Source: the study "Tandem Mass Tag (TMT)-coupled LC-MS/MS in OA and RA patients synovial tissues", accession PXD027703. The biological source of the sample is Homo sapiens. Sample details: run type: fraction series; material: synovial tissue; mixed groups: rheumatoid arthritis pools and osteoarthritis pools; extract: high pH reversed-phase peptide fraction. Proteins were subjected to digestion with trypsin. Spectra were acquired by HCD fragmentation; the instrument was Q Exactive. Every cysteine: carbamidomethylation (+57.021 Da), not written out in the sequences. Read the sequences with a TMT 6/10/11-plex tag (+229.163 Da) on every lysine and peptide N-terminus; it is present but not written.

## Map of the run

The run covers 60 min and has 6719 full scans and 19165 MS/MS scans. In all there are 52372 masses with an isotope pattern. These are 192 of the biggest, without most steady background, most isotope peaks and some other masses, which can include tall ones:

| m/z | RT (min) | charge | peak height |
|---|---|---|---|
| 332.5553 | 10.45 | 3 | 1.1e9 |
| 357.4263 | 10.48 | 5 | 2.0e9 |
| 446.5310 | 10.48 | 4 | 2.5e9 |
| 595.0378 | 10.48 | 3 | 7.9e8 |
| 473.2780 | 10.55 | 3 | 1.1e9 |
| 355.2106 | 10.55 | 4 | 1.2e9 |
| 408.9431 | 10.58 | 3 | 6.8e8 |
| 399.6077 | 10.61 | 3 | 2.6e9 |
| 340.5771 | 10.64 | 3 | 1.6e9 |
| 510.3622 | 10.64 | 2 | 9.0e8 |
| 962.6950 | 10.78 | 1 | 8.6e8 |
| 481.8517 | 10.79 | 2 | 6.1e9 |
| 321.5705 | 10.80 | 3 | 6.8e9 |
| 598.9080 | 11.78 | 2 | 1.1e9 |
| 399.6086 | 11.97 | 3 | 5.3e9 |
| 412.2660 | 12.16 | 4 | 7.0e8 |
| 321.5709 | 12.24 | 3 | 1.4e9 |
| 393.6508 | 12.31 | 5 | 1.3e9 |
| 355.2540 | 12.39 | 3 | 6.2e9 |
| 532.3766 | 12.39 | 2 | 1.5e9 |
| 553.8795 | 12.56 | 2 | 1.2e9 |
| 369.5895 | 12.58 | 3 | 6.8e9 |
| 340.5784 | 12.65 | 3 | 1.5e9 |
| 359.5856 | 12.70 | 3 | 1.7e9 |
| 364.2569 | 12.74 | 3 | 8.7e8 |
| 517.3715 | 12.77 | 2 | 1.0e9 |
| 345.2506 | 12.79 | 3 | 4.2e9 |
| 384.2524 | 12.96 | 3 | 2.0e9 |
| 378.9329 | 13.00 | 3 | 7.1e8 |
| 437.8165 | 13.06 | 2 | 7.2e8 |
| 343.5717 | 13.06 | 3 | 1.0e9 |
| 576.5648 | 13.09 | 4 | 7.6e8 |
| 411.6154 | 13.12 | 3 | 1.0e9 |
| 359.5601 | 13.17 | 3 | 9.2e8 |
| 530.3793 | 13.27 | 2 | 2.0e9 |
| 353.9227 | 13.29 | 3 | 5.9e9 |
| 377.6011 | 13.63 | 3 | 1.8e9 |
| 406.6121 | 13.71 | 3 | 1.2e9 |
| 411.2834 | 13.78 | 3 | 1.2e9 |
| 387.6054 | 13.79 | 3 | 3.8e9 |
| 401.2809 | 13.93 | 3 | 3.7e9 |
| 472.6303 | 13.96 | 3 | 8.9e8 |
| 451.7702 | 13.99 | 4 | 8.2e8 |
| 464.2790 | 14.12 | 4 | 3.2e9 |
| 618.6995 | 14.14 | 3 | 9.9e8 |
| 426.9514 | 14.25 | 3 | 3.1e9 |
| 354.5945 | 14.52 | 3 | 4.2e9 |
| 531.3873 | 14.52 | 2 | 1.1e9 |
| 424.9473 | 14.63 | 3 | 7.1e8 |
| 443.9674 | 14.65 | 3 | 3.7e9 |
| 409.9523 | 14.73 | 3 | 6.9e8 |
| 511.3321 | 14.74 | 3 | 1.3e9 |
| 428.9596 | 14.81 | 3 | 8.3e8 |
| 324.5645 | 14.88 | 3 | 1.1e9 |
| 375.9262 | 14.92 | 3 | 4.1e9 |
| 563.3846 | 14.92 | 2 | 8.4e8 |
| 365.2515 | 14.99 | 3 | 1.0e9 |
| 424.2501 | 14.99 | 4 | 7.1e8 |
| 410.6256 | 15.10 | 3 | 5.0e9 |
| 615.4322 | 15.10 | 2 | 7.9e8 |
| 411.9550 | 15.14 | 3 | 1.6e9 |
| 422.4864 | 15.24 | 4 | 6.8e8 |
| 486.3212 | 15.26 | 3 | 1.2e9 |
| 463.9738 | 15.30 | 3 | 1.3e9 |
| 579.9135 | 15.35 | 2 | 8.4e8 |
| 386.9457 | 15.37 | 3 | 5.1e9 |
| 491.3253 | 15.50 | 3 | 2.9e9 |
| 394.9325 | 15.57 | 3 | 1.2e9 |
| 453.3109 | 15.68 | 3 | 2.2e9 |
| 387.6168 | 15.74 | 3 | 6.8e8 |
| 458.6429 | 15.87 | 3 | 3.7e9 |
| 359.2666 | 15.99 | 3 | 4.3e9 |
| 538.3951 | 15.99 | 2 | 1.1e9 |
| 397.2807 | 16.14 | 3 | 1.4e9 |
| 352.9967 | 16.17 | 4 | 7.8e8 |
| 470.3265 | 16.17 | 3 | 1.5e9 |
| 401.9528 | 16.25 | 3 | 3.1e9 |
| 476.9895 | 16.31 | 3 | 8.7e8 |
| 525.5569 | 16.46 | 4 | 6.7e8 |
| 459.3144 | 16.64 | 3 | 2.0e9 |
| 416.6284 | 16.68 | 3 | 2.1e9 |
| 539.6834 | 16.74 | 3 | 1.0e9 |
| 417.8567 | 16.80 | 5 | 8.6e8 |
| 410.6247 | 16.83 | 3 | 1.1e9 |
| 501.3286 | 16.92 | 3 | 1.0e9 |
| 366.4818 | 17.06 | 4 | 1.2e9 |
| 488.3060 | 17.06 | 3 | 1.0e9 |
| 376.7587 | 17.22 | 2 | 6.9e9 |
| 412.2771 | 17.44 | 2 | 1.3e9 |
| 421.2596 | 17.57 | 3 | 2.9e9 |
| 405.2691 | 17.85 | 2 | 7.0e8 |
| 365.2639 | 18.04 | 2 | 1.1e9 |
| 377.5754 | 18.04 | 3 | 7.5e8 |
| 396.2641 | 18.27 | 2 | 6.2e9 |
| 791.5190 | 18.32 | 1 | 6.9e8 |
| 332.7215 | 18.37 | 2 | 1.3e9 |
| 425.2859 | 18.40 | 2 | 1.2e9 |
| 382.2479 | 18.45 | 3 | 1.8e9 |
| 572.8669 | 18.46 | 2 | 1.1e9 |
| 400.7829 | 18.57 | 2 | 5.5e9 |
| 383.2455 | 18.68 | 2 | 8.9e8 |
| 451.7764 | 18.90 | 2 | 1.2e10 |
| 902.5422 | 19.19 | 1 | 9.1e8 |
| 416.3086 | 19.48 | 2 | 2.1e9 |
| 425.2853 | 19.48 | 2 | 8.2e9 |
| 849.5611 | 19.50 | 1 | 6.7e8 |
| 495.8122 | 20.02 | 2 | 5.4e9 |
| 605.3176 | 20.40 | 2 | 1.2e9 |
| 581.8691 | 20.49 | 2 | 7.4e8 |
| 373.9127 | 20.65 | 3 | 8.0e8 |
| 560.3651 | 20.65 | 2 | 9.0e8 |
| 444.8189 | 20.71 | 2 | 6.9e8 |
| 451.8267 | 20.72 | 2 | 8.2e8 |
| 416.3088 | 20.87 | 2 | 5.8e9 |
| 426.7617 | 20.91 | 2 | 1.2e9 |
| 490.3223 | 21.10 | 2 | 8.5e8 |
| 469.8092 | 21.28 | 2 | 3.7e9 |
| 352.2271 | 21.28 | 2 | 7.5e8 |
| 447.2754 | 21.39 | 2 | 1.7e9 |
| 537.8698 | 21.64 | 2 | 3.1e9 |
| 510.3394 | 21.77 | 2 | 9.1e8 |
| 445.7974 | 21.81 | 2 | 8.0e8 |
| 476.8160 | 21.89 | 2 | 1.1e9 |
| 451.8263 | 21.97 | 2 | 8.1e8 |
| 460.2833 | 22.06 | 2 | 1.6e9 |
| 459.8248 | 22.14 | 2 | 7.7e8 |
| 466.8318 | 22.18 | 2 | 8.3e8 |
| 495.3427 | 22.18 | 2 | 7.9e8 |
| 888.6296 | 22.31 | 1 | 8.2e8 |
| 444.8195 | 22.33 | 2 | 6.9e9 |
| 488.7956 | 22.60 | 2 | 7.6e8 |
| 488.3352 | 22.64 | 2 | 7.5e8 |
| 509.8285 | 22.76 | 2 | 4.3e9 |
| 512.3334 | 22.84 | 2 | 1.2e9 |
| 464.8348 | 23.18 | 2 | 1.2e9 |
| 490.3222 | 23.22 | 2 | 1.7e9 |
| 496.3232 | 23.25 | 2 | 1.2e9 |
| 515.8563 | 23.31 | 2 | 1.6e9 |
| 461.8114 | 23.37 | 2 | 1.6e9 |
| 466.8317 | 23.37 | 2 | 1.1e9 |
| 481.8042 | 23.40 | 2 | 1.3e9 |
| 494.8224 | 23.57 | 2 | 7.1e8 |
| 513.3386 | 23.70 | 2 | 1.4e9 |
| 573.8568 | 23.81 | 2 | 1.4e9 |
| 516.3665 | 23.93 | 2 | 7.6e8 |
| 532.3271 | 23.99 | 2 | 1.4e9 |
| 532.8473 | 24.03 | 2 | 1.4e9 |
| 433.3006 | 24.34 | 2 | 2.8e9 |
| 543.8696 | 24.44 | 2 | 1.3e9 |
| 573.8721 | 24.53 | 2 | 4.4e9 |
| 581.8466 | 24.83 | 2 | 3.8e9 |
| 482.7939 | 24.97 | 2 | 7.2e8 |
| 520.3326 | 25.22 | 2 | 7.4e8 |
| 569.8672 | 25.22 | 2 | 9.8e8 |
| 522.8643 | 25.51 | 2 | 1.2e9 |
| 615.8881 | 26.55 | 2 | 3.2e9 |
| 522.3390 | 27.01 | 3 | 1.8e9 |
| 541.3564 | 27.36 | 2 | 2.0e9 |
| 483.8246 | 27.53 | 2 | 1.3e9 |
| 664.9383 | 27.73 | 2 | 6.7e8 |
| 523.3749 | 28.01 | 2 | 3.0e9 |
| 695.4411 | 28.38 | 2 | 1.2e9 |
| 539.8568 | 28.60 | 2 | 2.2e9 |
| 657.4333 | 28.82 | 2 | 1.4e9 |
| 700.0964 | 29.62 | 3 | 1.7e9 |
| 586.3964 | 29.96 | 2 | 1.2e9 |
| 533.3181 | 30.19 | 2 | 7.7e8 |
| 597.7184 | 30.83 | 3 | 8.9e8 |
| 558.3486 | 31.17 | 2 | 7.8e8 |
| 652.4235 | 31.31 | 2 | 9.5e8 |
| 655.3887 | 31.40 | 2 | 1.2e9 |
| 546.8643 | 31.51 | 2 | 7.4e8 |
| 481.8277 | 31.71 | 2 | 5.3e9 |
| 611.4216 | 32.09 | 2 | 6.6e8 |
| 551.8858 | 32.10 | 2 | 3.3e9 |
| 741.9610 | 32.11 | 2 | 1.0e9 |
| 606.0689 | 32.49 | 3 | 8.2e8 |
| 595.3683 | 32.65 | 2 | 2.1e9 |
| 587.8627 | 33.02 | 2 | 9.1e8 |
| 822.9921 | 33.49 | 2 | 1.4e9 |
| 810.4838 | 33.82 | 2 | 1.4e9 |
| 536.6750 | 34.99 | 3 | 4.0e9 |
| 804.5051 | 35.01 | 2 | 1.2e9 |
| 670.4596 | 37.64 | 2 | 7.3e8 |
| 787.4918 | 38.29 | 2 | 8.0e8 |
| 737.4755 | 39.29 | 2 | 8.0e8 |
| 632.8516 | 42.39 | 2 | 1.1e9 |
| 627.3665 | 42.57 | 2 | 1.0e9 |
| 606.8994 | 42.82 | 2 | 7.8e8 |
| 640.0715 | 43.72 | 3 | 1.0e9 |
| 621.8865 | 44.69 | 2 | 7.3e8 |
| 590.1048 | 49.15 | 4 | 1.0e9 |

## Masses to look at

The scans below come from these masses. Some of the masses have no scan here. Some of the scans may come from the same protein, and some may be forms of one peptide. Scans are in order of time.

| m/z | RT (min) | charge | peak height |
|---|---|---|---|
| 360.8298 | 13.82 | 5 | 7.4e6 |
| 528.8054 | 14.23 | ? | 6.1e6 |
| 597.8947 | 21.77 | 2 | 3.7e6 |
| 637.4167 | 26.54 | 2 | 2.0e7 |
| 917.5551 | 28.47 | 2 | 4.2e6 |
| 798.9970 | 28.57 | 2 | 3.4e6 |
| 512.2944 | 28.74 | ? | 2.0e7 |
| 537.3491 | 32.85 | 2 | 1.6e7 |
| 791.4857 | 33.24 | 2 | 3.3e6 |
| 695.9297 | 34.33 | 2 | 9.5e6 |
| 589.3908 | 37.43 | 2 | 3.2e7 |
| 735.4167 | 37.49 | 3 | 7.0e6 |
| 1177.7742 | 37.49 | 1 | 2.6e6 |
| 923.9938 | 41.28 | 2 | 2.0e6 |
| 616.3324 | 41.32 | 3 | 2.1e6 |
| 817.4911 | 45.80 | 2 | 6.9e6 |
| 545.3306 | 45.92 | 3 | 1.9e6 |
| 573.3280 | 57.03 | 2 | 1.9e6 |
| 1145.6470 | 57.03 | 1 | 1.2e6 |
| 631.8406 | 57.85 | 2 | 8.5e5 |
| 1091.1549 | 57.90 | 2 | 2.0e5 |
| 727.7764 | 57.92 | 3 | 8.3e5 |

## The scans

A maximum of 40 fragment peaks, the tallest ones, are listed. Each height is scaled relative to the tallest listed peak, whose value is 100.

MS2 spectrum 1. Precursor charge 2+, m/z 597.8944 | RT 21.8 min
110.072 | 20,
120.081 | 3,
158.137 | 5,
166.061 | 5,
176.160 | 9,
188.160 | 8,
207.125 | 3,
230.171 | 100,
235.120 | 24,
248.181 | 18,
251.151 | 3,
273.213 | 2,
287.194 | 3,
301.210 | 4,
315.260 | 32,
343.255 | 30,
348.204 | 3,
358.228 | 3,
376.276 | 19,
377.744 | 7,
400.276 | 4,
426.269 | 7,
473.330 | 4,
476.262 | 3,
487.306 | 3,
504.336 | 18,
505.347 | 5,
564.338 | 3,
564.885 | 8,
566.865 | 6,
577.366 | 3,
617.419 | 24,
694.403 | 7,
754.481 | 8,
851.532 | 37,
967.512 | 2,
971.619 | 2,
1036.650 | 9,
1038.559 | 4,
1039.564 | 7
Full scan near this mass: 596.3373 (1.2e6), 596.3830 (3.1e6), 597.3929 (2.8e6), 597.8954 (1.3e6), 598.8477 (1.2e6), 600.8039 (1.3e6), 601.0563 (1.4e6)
Putative IDs:
1. IPHLAGK via the M+1 peak - 98%
Assignments:
imm H	110.072
int(PH-28)	207.125
tag ion	230.171
int(PH)	235.120
int(HL)	251.151
a1	315.260
b1	343.255
int(PHL)	348.204
y1	376.276
y5^2	377.744
y6^2	426.269
int(PHLAG)	476.262
y3-17	487.306
y3	504.336
b3	577.366
y4	617.419
y5	754.481
y6	851.532

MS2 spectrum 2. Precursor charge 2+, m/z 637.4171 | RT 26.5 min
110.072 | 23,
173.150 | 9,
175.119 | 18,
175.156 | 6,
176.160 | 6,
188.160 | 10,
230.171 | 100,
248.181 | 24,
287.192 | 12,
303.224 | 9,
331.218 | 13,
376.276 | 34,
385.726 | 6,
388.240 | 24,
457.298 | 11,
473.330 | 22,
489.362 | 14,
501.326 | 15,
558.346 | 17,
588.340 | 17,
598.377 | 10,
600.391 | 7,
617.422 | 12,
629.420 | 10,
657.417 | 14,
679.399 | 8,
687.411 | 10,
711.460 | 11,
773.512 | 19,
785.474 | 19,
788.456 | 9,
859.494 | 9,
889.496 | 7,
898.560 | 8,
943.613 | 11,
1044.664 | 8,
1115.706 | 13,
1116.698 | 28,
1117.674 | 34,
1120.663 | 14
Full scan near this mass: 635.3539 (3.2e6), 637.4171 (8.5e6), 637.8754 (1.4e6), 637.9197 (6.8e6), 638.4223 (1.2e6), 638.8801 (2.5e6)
Putative IDs:
1. TGIGVQLK - 99%
Assignments:
tag ion	230.171
a1	303.224
b1	331.218
y1	376.276
b2	388.240
a3	473.330
y2	489.362
b3	501.326
b4	558.346
y3-17	600.391
y3	617.422
a5	629.420
b5	657.417
y5	773.512
b6	785.474
b7	898.560
y7	943.613
Another precursor seems to contribute: GVAMVTAVAAR/2 at m/z 637.88, with y1 175.119, b3 457.298, b4 588.340, b5 687.411, b6 788.456, b7 859.494, y9 889.496

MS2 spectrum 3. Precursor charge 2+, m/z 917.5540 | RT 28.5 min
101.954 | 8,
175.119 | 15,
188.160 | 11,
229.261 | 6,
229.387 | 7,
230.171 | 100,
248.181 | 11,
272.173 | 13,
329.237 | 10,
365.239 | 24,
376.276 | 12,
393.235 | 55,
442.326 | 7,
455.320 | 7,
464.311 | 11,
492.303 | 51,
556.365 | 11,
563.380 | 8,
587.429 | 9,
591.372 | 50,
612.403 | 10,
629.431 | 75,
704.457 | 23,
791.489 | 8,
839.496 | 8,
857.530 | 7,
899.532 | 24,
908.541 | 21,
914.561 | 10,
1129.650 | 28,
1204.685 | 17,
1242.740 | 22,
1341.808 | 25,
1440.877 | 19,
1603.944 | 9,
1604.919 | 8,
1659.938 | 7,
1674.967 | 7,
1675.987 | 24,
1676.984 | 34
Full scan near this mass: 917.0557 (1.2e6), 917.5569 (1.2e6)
Putative IDs:
1. YVVISQGLDKPR via the M+1 peak - 99%
Assignments:
y1	175.119
tag ion	230.171
y2	272.173
a1	365.239
b1	393.235
int(KP)	455.320
a2	464.311
b2	492.303
a3	563.380
b3	591.372
y3-17	612.403
y3	629.431
b4	704.457
b5	791.489
prec-17^2	908.541
y6	914.561
y8	1129.650
b9	1204.685
y9	1242.740
y10	1341.808
y11	1440.877

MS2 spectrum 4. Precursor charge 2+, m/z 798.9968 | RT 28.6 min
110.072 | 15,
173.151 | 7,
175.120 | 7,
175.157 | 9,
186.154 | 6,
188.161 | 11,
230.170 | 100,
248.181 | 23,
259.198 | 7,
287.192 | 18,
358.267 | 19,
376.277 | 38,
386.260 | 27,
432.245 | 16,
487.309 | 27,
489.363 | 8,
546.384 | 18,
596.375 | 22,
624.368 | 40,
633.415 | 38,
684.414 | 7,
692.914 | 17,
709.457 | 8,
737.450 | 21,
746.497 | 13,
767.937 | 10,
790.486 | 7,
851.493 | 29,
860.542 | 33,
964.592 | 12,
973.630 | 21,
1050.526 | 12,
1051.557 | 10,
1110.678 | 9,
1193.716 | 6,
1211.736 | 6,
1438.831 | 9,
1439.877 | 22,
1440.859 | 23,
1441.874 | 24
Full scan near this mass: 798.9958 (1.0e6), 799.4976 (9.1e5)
Putative IDs:
1. GVTHLNISGLK - 99%
Assignments:
imm H	110.072
tag ion	230.170
a1	259.198
b1	287.192
a2	358.267
y1	376.277
b2	386.260
b3	487.309
y2	489.363
y3	546.384
a4	596.375
b4	624.368
y4	633.415
a5	709.457
b5	737.450
y5	746.497
prec-17^2	790.486
b6	851.493
y6	860.542
b7	964.592
y7	973.630
y8	1110.678
y9-18	1193.716
y9	1211.736

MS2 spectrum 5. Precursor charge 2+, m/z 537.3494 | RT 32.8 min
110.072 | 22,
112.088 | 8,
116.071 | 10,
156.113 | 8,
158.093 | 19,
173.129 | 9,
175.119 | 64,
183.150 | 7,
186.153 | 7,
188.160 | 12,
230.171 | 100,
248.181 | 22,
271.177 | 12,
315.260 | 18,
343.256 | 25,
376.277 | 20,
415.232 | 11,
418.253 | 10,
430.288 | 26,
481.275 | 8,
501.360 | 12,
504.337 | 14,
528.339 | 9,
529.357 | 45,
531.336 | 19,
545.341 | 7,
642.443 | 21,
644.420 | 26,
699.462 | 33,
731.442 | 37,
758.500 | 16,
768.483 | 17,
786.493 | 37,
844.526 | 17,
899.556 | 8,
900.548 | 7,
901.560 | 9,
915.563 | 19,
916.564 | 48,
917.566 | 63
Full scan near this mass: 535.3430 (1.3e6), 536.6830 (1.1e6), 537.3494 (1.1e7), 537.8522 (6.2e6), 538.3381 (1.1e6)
Putative IDs:
1. LSVIGSIR - 99%
Assignments:
imm R-17	112.088
y1-17	158.093
y1	175.119
tag ion	230.171
y2-17	271.177
a1	315.260
b1	343.256
y4-17	415.232
b2	430.288
a3	501.360
prec-18^2	528.339
b3	529.357
y5	545.341
b4	642.443
b5	699.462
y7	731.442
a6	758.500
b6-18	768.483
b6	786.493

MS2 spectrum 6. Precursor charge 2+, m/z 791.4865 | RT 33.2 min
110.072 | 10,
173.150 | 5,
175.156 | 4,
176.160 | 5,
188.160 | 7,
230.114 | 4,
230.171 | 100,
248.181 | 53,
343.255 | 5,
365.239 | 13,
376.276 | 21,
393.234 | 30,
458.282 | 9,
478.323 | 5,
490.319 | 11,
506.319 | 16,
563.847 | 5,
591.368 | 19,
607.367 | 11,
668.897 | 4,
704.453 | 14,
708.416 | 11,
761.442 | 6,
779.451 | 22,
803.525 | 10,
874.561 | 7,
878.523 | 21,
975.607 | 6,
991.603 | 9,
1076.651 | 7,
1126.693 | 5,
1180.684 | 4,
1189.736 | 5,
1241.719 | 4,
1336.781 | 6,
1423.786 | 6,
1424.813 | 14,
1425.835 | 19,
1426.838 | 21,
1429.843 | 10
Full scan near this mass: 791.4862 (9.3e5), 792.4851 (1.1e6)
Putative IDs:
1. YLTTAVITNK - 99%
Assignments:
tag ion	230.171
a1	365.239
y1	376.276
b1	393.234
a2	478.323
y2	490.319
b2	506.319
y3	591.368
b3	607.367
y4	704.453
b4	708.416
b5-18	761.442
b5	779.451
y5	803.525
y6	874.561
b6	878.523
y7	975.607
b7	991.603
y8	1076.651
y9	1189.736

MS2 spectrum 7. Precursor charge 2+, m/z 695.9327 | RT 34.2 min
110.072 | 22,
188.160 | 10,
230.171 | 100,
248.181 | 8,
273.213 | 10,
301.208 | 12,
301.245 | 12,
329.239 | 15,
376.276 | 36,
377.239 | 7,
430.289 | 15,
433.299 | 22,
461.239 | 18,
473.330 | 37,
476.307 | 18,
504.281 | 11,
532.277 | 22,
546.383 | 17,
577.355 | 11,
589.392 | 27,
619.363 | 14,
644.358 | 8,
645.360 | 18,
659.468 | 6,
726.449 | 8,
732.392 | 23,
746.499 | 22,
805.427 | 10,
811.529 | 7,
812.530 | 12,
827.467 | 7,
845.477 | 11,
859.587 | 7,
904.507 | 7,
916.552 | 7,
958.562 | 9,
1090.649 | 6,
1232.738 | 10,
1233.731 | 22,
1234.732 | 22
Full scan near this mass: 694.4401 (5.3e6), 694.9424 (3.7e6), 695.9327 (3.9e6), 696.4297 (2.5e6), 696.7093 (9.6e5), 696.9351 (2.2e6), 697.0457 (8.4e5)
Putative IDs:
1. ACAISILGK - 99%
Assignments:
tag ion	230.171
a1	273.213
b1	301.208
y1	376.276
y2	433.299
b2	461.239
a3	504.281
b3	532.277
y3	546.383
b4	645.360
y4	659.468
b5	732.392
y5	746.499
b6-18	827.467
b6	845.477
y6	859.587
b7	958.562
y8	1090.649

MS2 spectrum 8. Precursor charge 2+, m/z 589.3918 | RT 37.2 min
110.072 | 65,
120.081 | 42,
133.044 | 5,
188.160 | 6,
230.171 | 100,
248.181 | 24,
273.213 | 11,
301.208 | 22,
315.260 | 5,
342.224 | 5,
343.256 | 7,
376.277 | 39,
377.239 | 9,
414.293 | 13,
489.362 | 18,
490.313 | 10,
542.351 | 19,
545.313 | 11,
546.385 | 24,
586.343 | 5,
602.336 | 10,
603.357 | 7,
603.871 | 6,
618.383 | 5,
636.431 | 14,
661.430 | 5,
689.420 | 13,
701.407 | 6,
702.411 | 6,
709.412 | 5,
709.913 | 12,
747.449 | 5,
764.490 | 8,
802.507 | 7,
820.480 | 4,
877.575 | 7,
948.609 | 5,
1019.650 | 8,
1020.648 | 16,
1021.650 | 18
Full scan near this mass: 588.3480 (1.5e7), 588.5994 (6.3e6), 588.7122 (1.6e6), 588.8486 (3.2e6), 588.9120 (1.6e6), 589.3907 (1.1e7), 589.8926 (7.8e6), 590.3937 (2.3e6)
Putative IDs:
1. AIGAFLK - 95%
Assignments:
imm F	120.081
tag ion	230.171
a1	273.213
b1	301.208
y1	376.277
b2	414.293
y2	489.362
b4	542.351
y3	636.431
a5	661.430
b5	689.420
y5	764.490
b6	802.507
y6	877.575

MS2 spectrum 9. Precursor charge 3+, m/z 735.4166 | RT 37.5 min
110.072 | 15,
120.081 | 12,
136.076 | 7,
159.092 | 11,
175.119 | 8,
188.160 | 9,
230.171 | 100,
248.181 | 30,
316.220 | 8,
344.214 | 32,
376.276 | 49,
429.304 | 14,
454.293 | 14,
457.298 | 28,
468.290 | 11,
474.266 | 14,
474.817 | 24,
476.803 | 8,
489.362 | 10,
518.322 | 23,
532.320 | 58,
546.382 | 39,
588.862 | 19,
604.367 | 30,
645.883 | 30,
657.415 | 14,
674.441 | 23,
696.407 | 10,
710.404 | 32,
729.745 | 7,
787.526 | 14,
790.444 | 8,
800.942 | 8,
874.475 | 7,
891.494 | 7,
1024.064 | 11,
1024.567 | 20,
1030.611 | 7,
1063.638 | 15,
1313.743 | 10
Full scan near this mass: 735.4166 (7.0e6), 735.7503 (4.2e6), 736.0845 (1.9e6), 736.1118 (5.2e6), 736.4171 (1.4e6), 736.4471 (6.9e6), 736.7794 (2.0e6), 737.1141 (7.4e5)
Putative IDs:
1. NLFWTSYDTNKK - 99%
Assignments:
imm F	120.081
imm Y	136.076
imm W	159.092
tag ion	230.171
a1	316.220
b1	344.214
y1	376.276
a2	429.304
b2	457.298
y4^2	474.817
b3	604.367
prec-17^3	729.745
b4	790.444
y9^2	800.942
y10^2	874.475
b5	891.494
y7	1313.743

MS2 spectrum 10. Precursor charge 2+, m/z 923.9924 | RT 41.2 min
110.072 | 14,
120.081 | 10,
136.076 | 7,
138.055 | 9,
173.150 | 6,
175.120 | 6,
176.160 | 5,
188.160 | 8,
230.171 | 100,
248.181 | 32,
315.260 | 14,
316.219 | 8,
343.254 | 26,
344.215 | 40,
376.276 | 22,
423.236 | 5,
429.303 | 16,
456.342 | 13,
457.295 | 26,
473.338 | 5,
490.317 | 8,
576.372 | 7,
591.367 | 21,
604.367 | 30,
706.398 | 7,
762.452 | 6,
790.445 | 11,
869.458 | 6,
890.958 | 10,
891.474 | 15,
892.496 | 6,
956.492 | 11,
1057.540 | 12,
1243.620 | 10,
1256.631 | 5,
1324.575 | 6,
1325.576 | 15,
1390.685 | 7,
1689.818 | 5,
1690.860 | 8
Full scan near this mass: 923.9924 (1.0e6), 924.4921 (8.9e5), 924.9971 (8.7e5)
Relative to scan 9, the neutral mass is about 357.26 Da lighter. Shared peaks include scan 9's b1, b2, b3, b4 and y1. Shifted by that mass: that scan's y7 to 956.492 (y6 here).
Putative IDs:
1. NLFWTSYDTNK - 99%
Assignments:
imm F	120.081
imm Y	136.076
tag ion	230.171
a1	316.219
b1	344.215
y1	376.276
a2	429.303
b2	457.295
y2	490.317
a3	576.372
y3	591.367
b3	604.367
y4	706.398
a4	762.452
b4	790.445
y5	869.458
y6	956.492
y7	1057.540
y8	1243.620
y9	1390.685

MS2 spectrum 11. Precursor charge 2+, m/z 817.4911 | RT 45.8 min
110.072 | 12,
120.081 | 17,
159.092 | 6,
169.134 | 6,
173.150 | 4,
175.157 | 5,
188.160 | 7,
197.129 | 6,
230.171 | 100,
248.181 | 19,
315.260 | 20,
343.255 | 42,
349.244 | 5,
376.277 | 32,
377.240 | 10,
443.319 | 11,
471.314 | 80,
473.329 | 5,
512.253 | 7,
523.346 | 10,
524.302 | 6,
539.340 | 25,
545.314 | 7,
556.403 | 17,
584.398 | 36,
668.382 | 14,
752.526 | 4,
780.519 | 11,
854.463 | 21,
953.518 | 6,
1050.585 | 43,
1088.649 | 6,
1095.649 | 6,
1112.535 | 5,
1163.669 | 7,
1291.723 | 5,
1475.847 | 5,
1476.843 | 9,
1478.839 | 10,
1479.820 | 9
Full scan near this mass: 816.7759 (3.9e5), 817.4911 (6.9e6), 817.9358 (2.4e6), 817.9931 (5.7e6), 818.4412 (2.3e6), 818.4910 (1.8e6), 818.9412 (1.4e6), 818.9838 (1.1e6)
Putative IDs:
1. LQLPVWEYK - 99%
Assignments:
imm W	159.092
int(PV-28)	169.134
int(PV)	197.129
tag ion	230.171
a1	315.260
b1	343.255
y1	376.277
a2	443.319
b2	471.314
int(PVWE)	512.253
y2	539.340
a3	556.403
b3	584.398
y3	668.382
a5	752.526
b5	780.519
y4	854.463
y6	1050.585
b7	1095.649
y7	1163.669
y8	1291.723

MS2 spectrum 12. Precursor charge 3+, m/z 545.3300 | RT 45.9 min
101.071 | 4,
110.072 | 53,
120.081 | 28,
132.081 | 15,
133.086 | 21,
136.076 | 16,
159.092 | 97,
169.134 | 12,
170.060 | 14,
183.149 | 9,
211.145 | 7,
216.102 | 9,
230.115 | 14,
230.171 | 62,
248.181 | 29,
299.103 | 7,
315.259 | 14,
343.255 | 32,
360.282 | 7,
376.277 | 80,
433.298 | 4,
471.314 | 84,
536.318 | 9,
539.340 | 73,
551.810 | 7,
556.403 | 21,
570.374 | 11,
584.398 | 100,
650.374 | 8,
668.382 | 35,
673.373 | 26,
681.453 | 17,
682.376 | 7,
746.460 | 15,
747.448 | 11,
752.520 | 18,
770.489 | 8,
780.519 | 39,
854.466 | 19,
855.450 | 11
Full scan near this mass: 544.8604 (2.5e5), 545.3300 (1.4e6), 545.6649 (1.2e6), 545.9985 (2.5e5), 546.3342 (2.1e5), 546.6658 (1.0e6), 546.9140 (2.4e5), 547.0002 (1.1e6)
The same neutral mass as scan 11, in a different charge state and at about the same time. Recurring here: scan 11's b1, b2, b3, b5, y1, y2, y3 and y4.
Putative IDs:
1. LQLPVWEYK - 99%
Assignments:
imm Q	101.071
imm Y	136.076
imm W	159.092
int(LP-28)	183.149
int(LP)	211.145
tag ion	230.171
a1	315.259
b1	343.255
y1	376.277
b2	471.314
y2	539.340
a3	556.403
b3	584.398
y3-18	650.374
y3	668.382
b4	681.453
a5	752.520
b5	780.519
y4	854.466

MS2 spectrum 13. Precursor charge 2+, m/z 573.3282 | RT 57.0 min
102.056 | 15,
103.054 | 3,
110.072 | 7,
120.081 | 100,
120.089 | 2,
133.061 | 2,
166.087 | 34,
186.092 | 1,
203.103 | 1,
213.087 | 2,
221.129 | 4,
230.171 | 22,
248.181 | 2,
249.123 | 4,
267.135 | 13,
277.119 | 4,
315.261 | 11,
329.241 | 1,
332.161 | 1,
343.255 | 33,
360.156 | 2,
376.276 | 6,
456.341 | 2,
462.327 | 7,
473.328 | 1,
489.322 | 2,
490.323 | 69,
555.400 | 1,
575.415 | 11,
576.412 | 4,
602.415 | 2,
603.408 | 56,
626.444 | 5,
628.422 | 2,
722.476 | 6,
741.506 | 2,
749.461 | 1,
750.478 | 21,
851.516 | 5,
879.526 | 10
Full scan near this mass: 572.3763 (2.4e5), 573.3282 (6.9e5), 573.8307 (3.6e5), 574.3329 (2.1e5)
Putative IDs:
1. LFIFETF - 99%
Assignments:
imm E	102.056
imm F	120.081
y1	166.087
tag ion	230.171
y2-18	249.123
y2	267.135
int(FE)	277.119
a1	315.261
b1	343.255
a2	462.327
b2	490.323
a3	575.415
b3	603.408
b4	750.478
b5	879.526

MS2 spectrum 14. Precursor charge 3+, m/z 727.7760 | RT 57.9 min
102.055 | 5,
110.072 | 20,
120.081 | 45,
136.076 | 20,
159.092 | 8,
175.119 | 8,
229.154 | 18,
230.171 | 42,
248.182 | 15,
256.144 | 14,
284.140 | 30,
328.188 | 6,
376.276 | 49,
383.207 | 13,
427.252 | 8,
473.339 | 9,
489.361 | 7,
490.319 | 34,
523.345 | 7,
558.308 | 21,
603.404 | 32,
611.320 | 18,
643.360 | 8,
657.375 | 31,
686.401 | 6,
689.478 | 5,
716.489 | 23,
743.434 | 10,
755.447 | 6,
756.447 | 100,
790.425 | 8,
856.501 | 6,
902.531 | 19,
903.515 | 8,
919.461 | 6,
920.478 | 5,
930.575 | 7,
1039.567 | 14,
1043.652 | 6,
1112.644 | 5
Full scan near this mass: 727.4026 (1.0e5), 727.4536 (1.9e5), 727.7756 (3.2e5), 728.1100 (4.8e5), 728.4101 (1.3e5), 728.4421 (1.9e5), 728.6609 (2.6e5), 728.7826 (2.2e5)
Putative IDs:
1. VNDVVPWVLDVILNK - 99%
Assignments:
imm W	159.092
tag ion	230.171
int(PW-28)	256.144
int(PW)	284.140
int(VLD)	328.188
y1	376.276
int(VPW)	383.207
int(VLDV)	427.252
y2	490.319
b3	558.308
y3	603.404
int(PWVLD)	611.320
b4	657.375
y4	716.489
b5	756.447
y6	930.575
b7	1039.567
y7	1043.652

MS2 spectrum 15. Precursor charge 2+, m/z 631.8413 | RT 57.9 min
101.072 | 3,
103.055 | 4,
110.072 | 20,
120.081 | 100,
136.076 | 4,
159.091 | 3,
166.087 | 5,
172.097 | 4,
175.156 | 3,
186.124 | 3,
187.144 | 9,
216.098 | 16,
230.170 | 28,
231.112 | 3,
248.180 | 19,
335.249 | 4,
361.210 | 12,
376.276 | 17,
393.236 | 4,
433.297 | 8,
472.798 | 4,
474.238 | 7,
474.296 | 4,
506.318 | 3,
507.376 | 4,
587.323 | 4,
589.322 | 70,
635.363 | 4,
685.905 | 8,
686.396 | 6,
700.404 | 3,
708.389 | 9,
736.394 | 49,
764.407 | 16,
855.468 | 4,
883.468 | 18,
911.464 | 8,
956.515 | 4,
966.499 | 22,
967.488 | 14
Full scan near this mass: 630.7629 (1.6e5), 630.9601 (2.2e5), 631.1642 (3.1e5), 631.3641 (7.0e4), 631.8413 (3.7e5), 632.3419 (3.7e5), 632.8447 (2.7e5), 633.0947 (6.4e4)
Putative IDs:
1. MLDFFTIF - 99%
Assignments:
imm F	120.081
y1	166.087
tag ion	230.170
b1	361.210
b2	474.296
b3	589.322
b4	736.394
a5	855.468
b5	883.468
b6-18	966.499

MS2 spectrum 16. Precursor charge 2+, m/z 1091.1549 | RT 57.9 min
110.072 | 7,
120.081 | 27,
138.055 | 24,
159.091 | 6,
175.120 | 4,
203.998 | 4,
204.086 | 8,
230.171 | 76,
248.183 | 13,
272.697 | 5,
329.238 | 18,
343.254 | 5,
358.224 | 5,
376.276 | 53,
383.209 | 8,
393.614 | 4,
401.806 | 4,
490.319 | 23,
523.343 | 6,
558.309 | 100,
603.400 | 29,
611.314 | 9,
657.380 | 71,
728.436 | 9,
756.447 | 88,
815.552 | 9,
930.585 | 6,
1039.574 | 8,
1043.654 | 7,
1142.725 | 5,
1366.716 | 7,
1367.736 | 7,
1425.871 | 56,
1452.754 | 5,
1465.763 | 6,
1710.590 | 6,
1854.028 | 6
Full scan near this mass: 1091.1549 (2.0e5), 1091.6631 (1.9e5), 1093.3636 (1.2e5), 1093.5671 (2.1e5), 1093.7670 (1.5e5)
The same neutral mass as scan 14, in a different charge state and at about the same time. Shared peaks include scan 14's b4, b5, b7, y1, y2, y3, y6 and y7.
Putative IDs:
1. VNDVVPWVLDVILNK - 99%
Assignments:
imm W	159.091
tag ion	230.171
b1	329.238
y1	376.276
int(VPW)	383.209
y2	490.319
b3	558.309
y3	603.400
b4	657.380
b5	756.447
y5	815.552
y6	930.585
b7	1039.574
y7	1043.654
y8	1142.725
y10	1425.871

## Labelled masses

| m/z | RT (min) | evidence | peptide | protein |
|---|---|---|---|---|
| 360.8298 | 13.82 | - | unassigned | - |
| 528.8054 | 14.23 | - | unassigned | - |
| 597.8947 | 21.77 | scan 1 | IPHLAGK via the M+1 peak | STIM1 |
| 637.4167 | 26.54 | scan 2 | TGIGVQLK | LRP1 |
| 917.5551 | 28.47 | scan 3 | YVVISQGLDKPR via the M+1 peak | LRP1 |
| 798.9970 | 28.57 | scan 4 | GVTHLNISGLK | LRP1 |
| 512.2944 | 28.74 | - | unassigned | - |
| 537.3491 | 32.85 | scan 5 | LSVIGSIR | LRP1 |
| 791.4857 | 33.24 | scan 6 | YLTTAVITNK | EIF3E |
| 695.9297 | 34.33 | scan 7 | ACAISILGK | LDHB |
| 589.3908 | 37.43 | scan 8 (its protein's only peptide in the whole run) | AIGAFLK | PANK4 (rests on one peptide) |
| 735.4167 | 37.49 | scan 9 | NLFWTSYDTNKK | LRP1 |
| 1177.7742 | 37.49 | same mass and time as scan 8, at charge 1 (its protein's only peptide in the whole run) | AIGAFLK | PANK4 (rests on one peptide) |
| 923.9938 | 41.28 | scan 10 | NLFWTSYDTNK | LRP1 |
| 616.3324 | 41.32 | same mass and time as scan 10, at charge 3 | NLFWTSYDTNK | LRP1 |
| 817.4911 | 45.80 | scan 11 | LQLPVWEYK | DHX15 |
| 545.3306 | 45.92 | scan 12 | LQLPVWEYK | DHX15 |
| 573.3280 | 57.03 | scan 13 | LFIFETF | EIF3E |
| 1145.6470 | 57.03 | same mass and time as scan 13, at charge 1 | LFIFETF | EIF3E |
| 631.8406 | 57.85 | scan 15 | MLDFFTIF | SRPRA |
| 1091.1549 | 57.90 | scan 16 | VNDVVPWVLDVILNK | ECPAS |
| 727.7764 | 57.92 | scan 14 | VNDVVPWVLDVILNK | ECPAS |

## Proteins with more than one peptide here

- Scans 2, 3, 4, 5, 9 and 10: 6 peptides of Prolow-density lipoprotein receptor-related protein 1 (LRP1, Q07954). These scans cover residues 1671-1682, 2000-2011, 2136-2143, 3948-3958 and 4066-4073 of its 4544 residues.
- Scans 6 and 13: 2 peptides of Eukaryotic translation initiation factor 3 subunit E (EIF3E, P60228). These scans cover residues 256-265 and 338-344 of its 445 residues.